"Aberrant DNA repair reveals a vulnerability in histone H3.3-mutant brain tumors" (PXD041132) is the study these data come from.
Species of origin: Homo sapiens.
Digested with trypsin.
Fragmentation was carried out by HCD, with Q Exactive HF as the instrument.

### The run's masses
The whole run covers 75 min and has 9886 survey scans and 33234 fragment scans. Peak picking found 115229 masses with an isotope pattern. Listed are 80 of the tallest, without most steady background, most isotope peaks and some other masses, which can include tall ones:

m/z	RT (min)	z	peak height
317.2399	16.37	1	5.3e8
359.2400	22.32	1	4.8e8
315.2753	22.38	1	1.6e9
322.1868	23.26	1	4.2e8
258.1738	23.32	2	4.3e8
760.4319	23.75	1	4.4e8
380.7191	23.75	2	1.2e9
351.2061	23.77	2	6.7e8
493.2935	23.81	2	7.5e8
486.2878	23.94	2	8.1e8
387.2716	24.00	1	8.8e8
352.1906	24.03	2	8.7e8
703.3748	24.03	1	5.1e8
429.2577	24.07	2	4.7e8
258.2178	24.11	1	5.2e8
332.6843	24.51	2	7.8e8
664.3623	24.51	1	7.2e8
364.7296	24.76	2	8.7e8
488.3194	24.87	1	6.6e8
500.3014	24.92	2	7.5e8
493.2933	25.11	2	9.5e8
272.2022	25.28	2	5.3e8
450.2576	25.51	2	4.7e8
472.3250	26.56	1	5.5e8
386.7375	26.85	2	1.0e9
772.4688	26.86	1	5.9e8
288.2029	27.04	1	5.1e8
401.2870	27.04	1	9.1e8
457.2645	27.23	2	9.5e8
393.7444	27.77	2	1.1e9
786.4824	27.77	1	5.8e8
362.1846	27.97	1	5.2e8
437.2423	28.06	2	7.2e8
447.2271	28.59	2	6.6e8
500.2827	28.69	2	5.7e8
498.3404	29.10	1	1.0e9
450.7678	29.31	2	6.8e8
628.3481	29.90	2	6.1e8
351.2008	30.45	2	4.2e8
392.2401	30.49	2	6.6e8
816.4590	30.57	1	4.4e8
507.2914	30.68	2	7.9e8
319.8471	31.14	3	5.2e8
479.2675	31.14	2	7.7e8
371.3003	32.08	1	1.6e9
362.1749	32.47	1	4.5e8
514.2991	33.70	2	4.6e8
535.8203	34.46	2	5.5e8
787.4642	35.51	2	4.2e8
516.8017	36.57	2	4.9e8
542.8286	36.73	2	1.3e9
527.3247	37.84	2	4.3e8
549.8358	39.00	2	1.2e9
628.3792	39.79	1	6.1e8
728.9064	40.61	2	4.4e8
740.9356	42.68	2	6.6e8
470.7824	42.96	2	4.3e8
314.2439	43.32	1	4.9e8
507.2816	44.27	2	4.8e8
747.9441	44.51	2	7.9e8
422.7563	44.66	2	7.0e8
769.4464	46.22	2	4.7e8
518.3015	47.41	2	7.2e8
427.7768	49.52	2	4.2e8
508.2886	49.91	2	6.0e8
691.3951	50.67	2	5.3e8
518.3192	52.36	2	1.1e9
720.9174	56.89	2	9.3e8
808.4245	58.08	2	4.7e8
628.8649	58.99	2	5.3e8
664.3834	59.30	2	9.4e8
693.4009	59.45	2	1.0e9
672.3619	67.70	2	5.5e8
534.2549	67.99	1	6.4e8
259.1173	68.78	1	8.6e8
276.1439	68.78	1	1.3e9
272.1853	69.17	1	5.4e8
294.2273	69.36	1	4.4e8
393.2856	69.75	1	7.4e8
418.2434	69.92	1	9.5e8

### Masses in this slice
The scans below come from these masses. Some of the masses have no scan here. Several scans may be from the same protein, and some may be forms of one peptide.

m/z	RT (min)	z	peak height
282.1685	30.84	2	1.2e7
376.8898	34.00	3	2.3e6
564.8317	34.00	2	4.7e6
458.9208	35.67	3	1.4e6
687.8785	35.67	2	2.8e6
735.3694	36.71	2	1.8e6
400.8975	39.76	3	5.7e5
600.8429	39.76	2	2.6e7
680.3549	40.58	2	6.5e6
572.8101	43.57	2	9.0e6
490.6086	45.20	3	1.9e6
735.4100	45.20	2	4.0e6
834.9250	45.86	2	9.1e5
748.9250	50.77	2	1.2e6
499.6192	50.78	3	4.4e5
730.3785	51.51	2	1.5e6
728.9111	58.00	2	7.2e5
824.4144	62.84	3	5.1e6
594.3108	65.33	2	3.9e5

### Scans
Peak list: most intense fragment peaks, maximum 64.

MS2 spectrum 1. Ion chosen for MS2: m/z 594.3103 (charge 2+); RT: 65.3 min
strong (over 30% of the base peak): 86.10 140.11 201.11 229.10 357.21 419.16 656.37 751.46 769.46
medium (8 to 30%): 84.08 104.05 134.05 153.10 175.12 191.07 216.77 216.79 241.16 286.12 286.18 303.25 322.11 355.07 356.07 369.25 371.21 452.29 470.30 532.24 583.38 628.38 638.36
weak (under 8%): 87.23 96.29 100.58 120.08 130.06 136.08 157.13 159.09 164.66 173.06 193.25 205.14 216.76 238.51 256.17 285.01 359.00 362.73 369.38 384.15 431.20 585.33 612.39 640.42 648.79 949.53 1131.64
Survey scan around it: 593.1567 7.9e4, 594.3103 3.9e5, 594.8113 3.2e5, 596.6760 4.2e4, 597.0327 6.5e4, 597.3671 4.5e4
Explained peaks:
134.05	y1
191.07	y2
322.11	y3
419.16	y4
532.24	y5
286.18	b2
357.21	b3
470.30	b4
656.37	b5
769.46	b6
173.06	y2-H2O
452.29	b4-H2O
751.46	b6-H2O
628.38	a5
201.11	internal-PM-CO
229.10	internal-PM
256.17	internal-K(prop)A
286.12	internal-PMG
369.25	internal-K(prop)AL
371.21	internal-ALW
86.10	immonium L/I
104.05	immonium M
159.09	immonium W
Leading candidate: TK(prop)ALWLPMGD
ID confidence: fairly high
Source protein: Aldehyde dehydrogenase family 16 member A1 (ALDH16A1, Q8IZ83)

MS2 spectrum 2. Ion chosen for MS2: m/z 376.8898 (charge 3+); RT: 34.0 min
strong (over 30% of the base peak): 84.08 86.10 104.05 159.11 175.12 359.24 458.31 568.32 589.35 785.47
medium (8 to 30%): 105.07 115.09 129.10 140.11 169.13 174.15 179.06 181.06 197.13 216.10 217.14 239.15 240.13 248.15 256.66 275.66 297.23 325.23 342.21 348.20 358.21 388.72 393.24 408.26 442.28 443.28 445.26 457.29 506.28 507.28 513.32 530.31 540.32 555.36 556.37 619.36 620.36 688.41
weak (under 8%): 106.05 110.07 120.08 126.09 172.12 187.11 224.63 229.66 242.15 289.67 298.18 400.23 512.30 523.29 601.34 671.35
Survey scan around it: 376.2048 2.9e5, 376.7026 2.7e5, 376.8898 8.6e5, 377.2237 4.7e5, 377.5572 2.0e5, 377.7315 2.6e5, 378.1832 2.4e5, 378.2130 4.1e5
Explained peaks:
175.12	y1
359.24	y2
458.31	y3
229.66	y3^2
589.35	y4
688.41	y5
785.47	y6
393.24	y6^2
457.29	y7^2
216.10	b2
540.32	b5
671.35	b6
342.21	y2-NH3
523.29	b5-NH3
169.13	internal-PV-CO
197.13	internal-PV
325.23	internal-KPV
84.08	immonium K-NH3
104.05	immonium M
Leading candidate: SQKPVMVK(prop)R
ID confidence: fairly high
Source protein: Large ribosomal subunit protein eL28 (RPL28, P46779)

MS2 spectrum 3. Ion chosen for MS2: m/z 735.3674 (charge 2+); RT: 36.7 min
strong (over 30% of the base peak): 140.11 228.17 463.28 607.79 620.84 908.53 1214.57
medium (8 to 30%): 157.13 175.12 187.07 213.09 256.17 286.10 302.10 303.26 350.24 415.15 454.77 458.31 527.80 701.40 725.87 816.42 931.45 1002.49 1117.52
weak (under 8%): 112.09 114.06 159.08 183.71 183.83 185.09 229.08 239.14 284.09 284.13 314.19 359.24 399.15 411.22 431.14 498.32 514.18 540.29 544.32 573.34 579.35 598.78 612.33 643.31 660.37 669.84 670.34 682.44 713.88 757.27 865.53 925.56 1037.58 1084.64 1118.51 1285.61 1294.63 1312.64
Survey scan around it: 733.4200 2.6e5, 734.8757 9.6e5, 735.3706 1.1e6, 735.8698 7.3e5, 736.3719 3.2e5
Explained peaks:
175.12	y1
359.24	y2
458.31	y3
573.34	y4
701.40	y5
816.42	y6
931.45	y7
1002.49	y8
1117.52	y9
1214.57	y10
607.79	y10^2
1285.61	y11
643.31	y11^2
256.17	b2
598.78	y10-H2O^2
239.14	b2-NH3
157.13	a1
228.17	a2
159.08	internal-DA-CO
185.09	internal-PD-CO
187.07	internal-DA
213.09	internal-PD
284.13	internal-APD
302.10	internal-DAD
399.15	internal-PDAD
514.18	internal-PDADD
112.09	immonium R-NH3
Leading candidate: K(prop)APDADDQDVK(prop)R
ID confidence: fairly high
Source protein: Zinc finger protein 830 (ZNF830, Q96NB3)

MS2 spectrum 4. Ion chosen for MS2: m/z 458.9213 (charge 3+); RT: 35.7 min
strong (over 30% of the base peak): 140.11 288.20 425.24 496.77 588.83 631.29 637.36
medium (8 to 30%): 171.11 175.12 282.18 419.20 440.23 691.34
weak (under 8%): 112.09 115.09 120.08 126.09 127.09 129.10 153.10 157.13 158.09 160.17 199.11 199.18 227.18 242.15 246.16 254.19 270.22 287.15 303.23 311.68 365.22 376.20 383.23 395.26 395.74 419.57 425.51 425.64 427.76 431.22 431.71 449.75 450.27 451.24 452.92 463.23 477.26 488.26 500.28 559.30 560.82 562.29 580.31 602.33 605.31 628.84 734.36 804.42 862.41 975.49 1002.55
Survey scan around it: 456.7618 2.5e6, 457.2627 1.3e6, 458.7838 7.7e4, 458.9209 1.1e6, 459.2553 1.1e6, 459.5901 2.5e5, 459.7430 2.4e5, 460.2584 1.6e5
Explained peaks:
175.12	y1
311.68	y4^2
376.20	y5^2
440.23	y6^2
496.77	y7^2
588.83	y8^2
637.36	y9^2
425.24	y9^3
199.11	b2
383.23	b3
158.09	y1-NH3
477.26	y3-NH3
605.31	y4-NH3
734.36	y5-NH3
862.41	y6-NH3
431.22	y6-H2O^2
431.71	y6-NH3^2
975.49	y7-NH3
488.26	y7-NH3^2
580.31	y8-NH3^2
628.84	y9-NH3^2
365.22	b3-H2O
171.11	a2
452.92	precursor-H2O^3
242.15	internal-IQ
254.19	internal-PK(prop)-CO
282.18	internal-PK(prop)
395.26	internal-PK(prop)I
112.09	immonium R-NH3
Leading candidate: TPK(prop)IQEQYRR
ID confidence: fairly high
Source protein: Ferrochelatase, mitochondrial (FECH, P22830)

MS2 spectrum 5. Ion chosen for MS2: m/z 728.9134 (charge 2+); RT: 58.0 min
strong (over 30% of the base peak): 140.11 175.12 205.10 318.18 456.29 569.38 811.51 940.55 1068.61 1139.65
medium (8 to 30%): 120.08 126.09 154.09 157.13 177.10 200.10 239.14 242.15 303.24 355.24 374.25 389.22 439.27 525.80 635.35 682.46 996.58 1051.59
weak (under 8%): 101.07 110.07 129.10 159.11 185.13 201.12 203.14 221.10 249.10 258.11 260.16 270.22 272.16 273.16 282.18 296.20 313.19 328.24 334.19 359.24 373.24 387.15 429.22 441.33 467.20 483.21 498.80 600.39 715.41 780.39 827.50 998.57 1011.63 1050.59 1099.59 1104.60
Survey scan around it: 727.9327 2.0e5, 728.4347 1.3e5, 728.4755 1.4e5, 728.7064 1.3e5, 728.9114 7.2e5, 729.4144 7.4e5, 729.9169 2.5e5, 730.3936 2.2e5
Explained peaks:
175.12	y1
359.24	y2
456.29	y3
569.38	y4
682.46	y5
811.51	y6
940.55	y7
1068.61	y8
1139.65	y9
205.10	b2
318.18	b3
389.22	b4
439.27	y3-NH3
1050.59	y8-H2O
1051.59	y8-NH3
525.80	y8-H2O^2
177.10	a2
157.13	internal-LA-CO
185.13	internal-LA
200.10	internal-AQ
258.11	internal-QE
282.18	internal-PK(prop)
313.19	internal-LAQ
387.15	internal-QEE
101.07	immonium Q
120.08	immonium F
Leading candidate: GFLAQEELLPK(prop)R
ID confidence: fairly high
Source protein: Merlin (NF2, P35240)

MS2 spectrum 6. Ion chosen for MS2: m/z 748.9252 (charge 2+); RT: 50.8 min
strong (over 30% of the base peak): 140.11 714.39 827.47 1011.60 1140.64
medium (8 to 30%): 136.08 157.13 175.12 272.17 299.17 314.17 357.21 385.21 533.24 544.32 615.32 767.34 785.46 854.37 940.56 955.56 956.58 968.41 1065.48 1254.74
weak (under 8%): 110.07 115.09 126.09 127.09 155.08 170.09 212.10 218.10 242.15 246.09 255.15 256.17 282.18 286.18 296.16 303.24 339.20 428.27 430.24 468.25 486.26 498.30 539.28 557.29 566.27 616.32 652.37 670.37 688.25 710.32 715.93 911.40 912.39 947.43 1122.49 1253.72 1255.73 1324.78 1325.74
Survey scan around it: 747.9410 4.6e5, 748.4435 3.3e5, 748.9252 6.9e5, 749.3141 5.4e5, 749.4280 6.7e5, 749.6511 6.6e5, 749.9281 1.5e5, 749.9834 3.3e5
Explained peaks:
175.12	y1
272.17	y2
430.24	y4
615.32	y6
714.39	y7
827.47	y8
940.56	y9
1011.60	y10
1140.64	y11
357.21	b3
486.26	b4
557.29	b5
670.37	b6
255.15	y2-NH3
155.08	b2-H2O
339.20	b3-H2O
468.25	b4-H2O
539.28	b5-H2O
652.37	b6-H2O
256.17	internal-AK(prop)
286.18	internal-K(prop)E-CO
296.16	internal-K(prop)E-H2O
314.17	internal-K(prop)E
385.21	internal-AK(prop)E
Leading candidate: TAK(prop)EALLVANGTPR
ID confidence: fairly high
Source protein: Aldehyde dehydrogenase family 16 member A1 (ALDH16A1, Q8IZ83)

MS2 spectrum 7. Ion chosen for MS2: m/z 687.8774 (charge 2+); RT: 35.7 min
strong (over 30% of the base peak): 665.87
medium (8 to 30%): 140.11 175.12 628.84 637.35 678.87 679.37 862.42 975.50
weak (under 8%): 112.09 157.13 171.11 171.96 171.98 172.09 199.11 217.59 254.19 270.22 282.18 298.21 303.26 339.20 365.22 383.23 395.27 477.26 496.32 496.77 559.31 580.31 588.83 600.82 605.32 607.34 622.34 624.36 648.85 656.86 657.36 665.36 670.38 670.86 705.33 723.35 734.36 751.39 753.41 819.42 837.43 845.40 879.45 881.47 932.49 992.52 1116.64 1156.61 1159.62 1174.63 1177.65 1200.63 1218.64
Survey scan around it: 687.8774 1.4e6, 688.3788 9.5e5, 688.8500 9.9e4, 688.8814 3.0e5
Same neutral mass as scan 4, at another charge and at about the same time. The peaks in common include scan 4's b2, b3, y1, y7^2, y8^2 and y9^2.
Explained peaks:
175.12	y1
622.34	y4
751.39	y5
879.45	y6
992.52	y7
496.77	y7^2
588.83	y8^2
637.35	y9^2
199.11	b2
383.23	b3
496.32	b4
753.41	b6
881.47	b7
1200.63	b9
600.82	b9^2
477.26	y3-NH3
605.32	y4-NH3
734.36	y5-NH3
862.42	y6-NH3
975.50	y7-NH3
1159.62	y8-NH3
580.31	y8-NH3^2
628.84	y9-NH3^2
365.22	b3-H2O
607.34	b5-NH3
171.11	a2
678.87	precursor-H2O^2
679.37	precursor-NH3^2
254.19	internal-PK(prop)-CO
270.22	internal-K(prop)I-CO
282.18	internal-PK(prop)
298.21	internal-K(prop)I
395.27	internal-PK(prop)I
112.09	immonium R-NH3
Leading candidate: TPK(prop)IQEQYRR
ID confidence: fairly high
Source protein: Ferrochelatase, mitochondrial (FECH, P22830)

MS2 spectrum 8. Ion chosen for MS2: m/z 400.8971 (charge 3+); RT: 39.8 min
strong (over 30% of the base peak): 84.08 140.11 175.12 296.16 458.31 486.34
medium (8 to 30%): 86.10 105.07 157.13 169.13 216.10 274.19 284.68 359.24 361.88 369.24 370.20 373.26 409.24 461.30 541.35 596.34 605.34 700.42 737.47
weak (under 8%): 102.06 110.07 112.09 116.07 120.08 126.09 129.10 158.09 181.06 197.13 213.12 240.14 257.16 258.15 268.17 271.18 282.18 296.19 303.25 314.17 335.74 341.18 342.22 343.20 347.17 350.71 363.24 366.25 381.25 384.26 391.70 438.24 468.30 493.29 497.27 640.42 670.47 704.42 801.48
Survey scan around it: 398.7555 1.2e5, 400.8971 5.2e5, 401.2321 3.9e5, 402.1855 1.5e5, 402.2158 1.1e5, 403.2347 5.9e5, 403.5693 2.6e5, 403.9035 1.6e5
Compared with scan 2, the neutral mass is about 72.02 Da heavier. The peaks in common include that scan's b2, y1, y2 and y3. Moved by the same mass, divided by the ion's charge: scan 2's y7^2 to 493.29.
Explained peaks:
175.12	y1
359.24	y2
458.31	y3
605.34	y4
704.42	y5
801.48	y6
493.29	y7^2
216.10	b2
497.27	b4
596.34	b5
158.09	y1-NH3
342.22	y2-NH3
541.35	y4-CH4SO
640.42	y5-CH4SO
737.47	y6-CH4SO
461.30	y7-CH4SO^2
240.14	b4-H2O^2
381.25	internal-K(prop)PV
112.09	immonium R-NH3
Leading candidate: SQK(prop)PVM(ox)VK(prop)R
ID confidence: medium
Source protein: Large ribosomal subunit protein eL28 (RPL28, P46779), if the peptide is right

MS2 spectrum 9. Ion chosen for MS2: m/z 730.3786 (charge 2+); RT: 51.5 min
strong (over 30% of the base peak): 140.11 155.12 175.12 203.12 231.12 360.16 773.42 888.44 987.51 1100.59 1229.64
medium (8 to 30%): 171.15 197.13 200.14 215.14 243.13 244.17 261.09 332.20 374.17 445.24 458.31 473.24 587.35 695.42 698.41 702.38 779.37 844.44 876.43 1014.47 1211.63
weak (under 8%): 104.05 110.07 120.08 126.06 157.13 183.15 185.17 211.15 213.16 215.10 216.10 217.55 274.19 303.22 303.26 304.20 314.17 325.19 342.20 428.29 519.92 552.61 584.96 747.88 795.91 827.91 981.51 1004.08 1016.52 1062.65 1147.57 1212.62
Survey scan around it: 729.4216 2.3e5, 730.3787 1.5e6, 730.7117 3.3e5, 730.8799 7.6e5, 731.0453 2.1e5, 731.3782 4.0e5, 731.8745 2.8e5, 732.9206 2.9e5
Explained peaks:
175.12	y1
274.19	y2
458.31	y3
587.35	y4
702.38	y5
773.42	y6
888.44	y7
987.51	y8
1100.59	y9
1229.64	y10
231.12	b2
360.16	b3
473.24	b4
1211.63	y10-H2O
1212.62	y10-NH3
203.12	a2
185.17	internal-IV-CO
213.16	internal-IV
215.10	internal-VD
215.14	internal-EI-CO
243.13	internal-EI
261.09	internal-ME
314.17	internal-EK(prop)
342.20	internal-EIV
374.17	internal-MEI
104.05	immonium M
Leading candidate: VMEIVDADEK(prop)VR
ID confidence: fairly high
Source protein: FACT complex subunit SPT16 (SUPT16H, Q9Y5B9)

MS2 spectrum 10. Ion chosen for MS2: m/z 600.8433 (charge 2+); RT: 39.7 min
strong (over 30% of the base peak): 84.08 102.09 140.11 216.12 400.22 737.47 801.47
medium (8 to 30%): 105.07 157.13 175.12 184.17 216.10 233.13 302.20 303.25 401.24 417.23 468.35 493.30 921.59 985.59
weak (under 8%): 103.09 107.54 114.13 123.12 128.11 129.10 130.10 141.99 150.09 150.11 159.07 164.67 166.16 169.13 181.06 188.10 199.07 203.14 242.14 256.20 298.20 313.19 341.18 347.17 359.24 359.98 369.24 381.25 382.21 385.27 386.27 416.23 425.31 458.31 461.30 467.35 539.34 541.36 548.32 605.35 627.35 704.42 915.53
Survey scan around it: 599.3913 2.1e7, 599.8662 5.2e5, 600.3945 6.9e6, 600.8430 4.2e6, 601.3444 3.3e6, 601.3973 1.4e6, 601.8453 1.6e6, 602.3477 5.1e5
Against scan 2, this peptide measures about 72.02 Da heavier. The peaks in common include scan 2's b2, y1, y2 and y3. Moved by the same mass, divided by the ion's charge: scan 2's y7^2 to 493.30.
Explained peaks:
175.12	y1
359.24	y2
458.31	y3
605.35	y4
704.42	y5
801.47	y6
401.24	y6^2
985.59	y7
493.30	y7^2
216.10	b2
400.22	b3
737.47	y6-CH4SO
369.24	y6-CH4SO^2
921.59	y7-CH4SO
461.30	y7-CH4SO^2
199.07	b2-NH3
382.21	b3-H2O
188.10	a2
381.25	internal-K(prop)PV
627.35	internal-PVM(ox)VK(prop)
Leading candidate: SQK(prop)PVM(ox)VK(prop)R
ID confidence: fairly high
Source protein: Large ribosomal subunit protein eL28 (RPL28, P46779)

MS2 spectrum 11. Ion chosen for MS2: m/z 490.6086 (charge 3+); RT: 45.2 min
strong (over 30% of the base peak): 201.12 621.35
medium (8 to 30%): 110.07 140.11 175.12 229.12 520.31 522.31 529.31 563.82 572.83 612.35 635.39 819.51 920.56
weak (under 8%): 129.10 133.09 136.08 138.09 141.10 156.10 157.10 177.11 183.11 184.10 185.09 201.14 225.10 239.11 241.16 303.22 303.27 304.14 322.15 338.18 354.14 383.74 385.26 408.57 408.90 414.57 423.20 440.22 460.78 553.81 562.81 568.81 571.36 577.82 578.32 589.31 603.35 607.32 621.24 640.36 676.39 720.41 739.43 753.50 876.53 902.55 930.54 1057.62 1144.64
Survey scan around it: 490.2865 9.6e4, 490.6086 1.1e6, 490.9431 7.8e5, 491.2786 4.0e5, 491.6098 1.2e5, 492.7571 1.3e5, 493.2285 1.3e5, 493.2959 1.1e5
Explained peaks:
175.12	y1
338.18	y2
522.31	y3
635.39	y4
819.51	y5
920.56	y6
460.78	y6^2
1057.62	y7
529.31	y7^2
1144.64	y8
572.83	y8^2
621.35	y9^2
414.57	y9^3
229.12	b2
902.55	y6-H2O
520.31	y7-H2O^2
563.82	y8-H2O^2
612.35	y9-H2O^2
201.12	a2
157.10	internal-PS-CO
185.09	internal-PS
225.10	internal-SH
239.11	internal-HT
304.14	internal-PSH-H2O
322.15	internal-PSH
423.20	internal-PSHT
607.32	internal-PSHTK(prop)
720.41	internal-PSHTK(prop)I
110.07	immonium H
136.08	immonium Y
Leading candidate: DLPSHTK(prop)IK(prop)YR
ID confidence: fairly high
Source protein: Spliceosome-associated protein CWC15 homolog (CWC15, Q9P013)

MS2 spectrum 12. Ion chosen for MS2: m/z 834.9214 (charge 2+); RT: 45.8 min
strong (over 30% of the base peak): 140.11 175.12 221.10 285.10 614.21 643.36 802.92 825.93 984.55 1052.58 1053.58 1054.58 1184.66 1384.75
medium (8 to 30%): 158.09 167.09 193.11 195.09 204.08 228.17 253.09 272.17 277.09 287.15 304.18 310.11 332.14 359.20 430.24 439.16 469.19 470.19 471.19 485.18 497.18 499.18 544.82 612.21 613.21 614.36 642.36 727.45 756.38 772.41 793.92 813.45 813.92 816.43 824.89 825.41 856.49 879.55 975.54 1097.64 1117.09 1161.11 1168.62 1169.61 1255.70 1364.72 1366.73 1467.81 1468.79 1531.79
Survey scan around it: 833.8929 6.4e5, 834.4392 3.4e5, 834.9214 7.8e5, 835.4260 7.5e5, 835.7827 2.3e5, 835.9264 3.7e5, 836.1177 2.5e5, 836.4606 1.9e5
Explained peaks:
175.12	y1
272.17	y2
359.20	y3
430.24	y4
614.36	y5
727.45	y6
856.49	y7
984.55	y8
1097.64	y9
1184.66	y10
1255.70	y11
1384.75	y12
1531.79	y13
285.10	b2
485.18	b4
158.09	y1-NH3
1366.73	y12-H2O
221.10	b2-CH4SO
802.92	precursor-CH4SO^2
Leading candidate: HM(ox)EASLQELK(prop)ASPR
ID confidence: fairly high
Source protein: Insulin-like growth factor-binding protein 5 (IGFBP5, P24593)

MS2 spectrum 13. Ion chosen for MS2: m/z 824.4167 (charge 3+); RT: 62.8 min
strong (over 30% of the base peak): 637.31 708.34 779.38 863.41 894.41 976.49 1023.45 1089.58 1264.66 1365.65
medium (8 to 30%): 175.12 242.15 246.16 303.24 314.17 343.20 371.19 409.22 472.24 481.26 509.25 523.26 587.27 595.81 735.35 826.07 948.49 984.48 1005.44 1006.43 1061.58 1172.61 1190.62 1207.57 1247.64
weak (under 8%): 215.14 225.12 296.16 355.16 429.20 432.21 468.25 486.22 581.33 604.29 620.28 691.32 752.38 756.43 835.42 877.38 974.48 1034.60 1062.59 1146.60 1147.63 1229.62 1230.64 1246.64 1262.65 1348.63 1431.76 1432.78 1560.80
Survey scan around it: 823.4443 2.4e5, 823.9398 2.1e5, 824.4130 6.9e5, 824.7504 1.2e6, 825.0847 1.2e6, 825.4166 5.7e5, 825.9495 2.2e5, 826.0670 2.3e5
Explained peaks:
175.12	y1
246.16	y2
409.22	y3
523.26	y4
637.31	y5
708.34	y6
779.38	y7
894.41	y8
1023.45	y9
1207.57	y10
604.29	y10^2
1365.65	y12
242.15	b2
752.38	b6
1264.66	b11
620.28	y5-NH3
691.32	y6-NH3
877.38	y8-NH3
1005.44	y9-H2O
1006.43	y9-NH3
225.12	b2-NH3
509.25	b4-NH3
735.35	b6-NH3
863.41	b7-NH3
432.21	b7-NH3^2
976.49	b8-NH3
1089.58	b9-NH3
1190.62	b10-NH3
595.81	b10-NH3^2
1247.64	b11-NH3
1431.76	b12-NH3
1560.80	b13-NH3
215.14	internal-IT
296.16	internal-K(prop)E-H2O
314.17	internal-K(prop)E
343.20	internal-TGK(prop)
355.16	internal-PEQ
371.19	internal-EQL
429.20	internal-K(prop)ED
468.25	internal-PEQL
472.24	internal-TGK(prop)E
486.22	internal-GK(prop)ED
581.33	internal-PEQLI
Leading candidate: QLFHPEQLITGK(prop)EDAANNYAR
ID confidence: fairly high
Source protein: Tubulin alpha-1A chain (TUBA1A, Q71U36) (or a close relative)

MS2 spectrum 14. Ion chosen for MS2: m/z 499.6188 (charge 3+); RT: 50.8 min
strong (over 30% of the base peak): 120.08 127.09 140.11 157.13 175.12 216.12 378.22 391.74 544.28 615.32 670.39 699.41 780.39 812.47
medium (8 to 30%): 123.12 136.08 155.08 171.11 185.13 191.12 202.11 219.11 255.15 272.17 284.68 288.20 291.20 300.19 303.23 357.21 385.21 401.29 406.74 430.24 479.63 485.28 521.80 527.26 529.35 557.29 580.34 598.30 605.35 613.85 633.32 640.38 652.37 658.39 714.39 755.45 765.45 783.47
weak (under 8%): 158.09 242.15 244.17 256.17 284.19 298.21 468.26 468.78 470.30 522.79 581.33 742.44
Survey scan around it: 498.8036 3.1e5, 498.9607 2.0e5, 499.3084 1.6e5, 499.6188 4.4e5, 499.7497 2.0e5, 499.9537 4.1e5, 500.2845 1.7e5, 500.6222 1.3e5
The same neutral mass as scan 6, in a different charge state and at about the same time. Recurring here: that scan's b3, b5, b6, y1, y2, y4, y6 and y7.
Explained peaks:
175.12	y1
272.17	y2
430.24	y4
544.28	y5
615.32	y6
714.39	y7
357.21	b3
557.29	b5
670.39	b6
783.47	b7
158.09	y1-NH3
255.15	y2-NH3
527.26	y5-NH3
598.30	y6-NH3
155.08	b2-H2O
652.37	b6-H2O
765.45	b7-H2O
468.78	b9-NH3^2
385.21	internal-AK(prop)E
Leading candidate: TAK(prop)EALLVANGTPR
ID confidence: fairly high
Source protein: Aldehyde dehydrogenase family 16 member A1 (ALDH16A1, Q8IZ83)

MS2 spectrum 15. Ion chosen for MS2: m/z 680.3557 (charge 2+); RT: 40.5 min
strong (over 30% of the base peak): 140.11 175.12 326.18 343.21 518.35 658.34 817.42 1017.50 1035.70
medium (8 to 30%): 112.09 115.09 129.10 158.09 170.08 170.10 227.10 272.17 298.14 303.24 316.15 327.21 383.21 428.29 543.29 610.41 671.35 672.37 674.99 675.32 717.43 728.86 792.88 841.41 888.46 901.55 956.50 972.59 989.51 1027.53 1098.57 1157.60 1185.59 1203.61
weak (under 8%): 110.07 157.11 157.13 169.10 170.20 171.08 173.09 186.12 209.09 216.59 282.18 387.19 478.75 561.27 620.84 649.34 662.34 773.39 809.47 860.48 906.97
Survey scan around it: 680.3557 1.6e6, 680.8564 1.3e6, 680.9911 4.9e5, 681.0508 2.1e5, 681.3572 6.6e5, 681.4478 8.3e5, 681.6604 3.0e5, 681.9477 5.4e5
Explained peaks:
175.12	y1
343.21	y3
817.42	y7
316.15	b3
387.19	b4
543.29	b5
888.46	b8
1017.50	b9
1185.59	b11
157.11	y1-H2O
158.09	y1-NH3
326.18	y3-NH3
956.50	y8-NH3
478.75	y8-NH3^2
1027.53	y9-NH3
1098.57	y10-NH3
227.10	b2-H2O
298.14	b3-H2O
989.51	a9
1157.60	a11
671.35	precursor-H2O^2
169.10	internal-PA
173.09	internal-TA
112.09	immonium R-NH3
Leading candidate: (ac)-TTAARPTFEPAR
ID confidence: high
Source protein: Spliceosome-associated protein CWC15 homolog (CWC15, Q9P013)

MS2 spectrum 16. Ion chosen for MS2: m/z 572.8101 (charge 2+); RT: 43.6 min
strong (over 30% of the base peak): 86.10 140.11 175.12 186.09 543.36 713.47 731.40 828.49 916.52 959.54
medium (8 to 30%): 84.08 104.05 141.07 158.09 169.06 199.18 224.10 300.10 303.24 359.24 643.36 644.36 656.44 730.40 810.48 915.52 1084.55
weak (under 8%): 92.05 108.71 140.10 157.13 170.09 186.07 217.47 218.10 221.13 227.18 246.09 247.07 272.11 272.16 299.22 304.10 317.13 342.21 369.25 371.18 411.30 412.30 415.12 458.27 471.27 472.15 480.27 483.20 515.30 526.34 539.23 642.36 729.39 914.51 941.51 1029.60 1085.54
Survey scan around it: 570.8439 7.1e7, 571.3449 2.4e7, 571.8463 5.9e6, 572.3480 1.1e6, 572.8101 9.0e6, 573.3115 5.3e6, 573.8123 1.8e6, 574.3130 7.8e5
Explained peaks:
175.12	y1
359.24	y2
543.36	y3
656.44	y4
713.47	y5
828.49	y6
959.54	y7
480.27	y7^2
186.09	b2
317.13	b3
342.21	y2-NH3
526.34	y3-NH3
810.48	y6-H2O
471.27	y7-H2O^2
169.06	b2-NH3
300.10	b3-NH3
415.12	b4-NH3
472.15	b5-NH3
158.09	a2
218.10	internal-NM-CO
246.09	internal-NM
247.07	internal-MD
304.10	internal-MDG
86.10	immonium L/I
104.05	immonium M
Leading candidate: ANMDGLK(prop)K(prop)R
ID confidence: fairly high
Source protein: Signal recognition particle 14 kDa protein (SRP14, P37108)

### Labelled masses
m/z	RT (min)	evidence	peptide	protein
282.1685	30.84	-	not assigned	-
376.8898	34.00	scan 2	SQKPVMVK(prop)R	RPL28
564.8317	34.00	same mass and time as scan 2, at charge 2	SQKPVMVK(prop)R	RPL28
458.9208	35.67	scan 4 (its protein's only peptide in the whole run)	TPK(prop)IQEQYRR	FECH (rests on one peptide)
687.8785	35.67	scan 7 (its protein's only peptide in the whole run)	TPK(prop)IQEQYRR	FECH (rests on one peptide)
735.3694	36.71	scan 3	K(prop)APDADDQDVK(prop)R	ZNF830
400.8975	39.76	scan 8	SQK(prop)PVM(ox)VK(prop)R (uncertain)	RPL28, if the peptide is right
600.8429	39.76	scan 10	SQK(prop)PVM(ox)VK(prop)R	RPL28
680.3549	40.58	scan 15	(ac)-TTAARPTFEPAR	CWC15
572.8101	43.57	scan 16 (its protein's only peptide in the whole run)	ANMDGLK(prop)K(prop)R	SRP14 (rests on one peptide)
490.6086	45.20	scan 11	DLPSHTK(prop)IK(prop)YR	CWC15
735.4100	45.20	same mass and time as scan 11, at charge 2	DLPSHTK(prop)IK(prop)YR	CWC15
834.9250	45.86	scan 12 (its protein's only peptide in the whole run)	HM(ox)EASLQELK(prop)ASPR	IGFBP5 (rests on one peptide)
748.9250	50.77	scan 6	TAK(prop)EALLVANGTPR	ALDH16A1
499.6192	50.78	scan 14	TAK(prop)EALLVANGTPR	ALDH16A1
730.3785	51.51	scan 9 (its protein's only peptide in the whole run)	VMEIVDADEK(prop)VR	SUPT16H (rests on one peptide)
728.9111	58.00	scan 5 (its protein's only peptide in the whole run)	GFLAQEELLPK(prop)R	NF2 (rests on one peptide)
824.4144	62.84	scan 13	QLFHPEQLITGK(prop)EDAANNYAR	TUBA1A (or a close relative)
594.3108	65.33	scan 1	TK(prop)ALWLPMGD	ALDH16A1

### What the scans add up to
- Scans 1, 6 and 14: 2 peptides of Aldehyde dehydrogenase family 16 member A1 (ALDH16A1, Q8IZ83). These scans cover residues 411-424 and 793-802 of its 802 residues.
- Scans 11 and 15: 2 peptides of Spliceosome-associated protein CWC15 homolog (CWC15, Q9P013). These scans cover residues 2-13 and 34-44 of its 229 residues.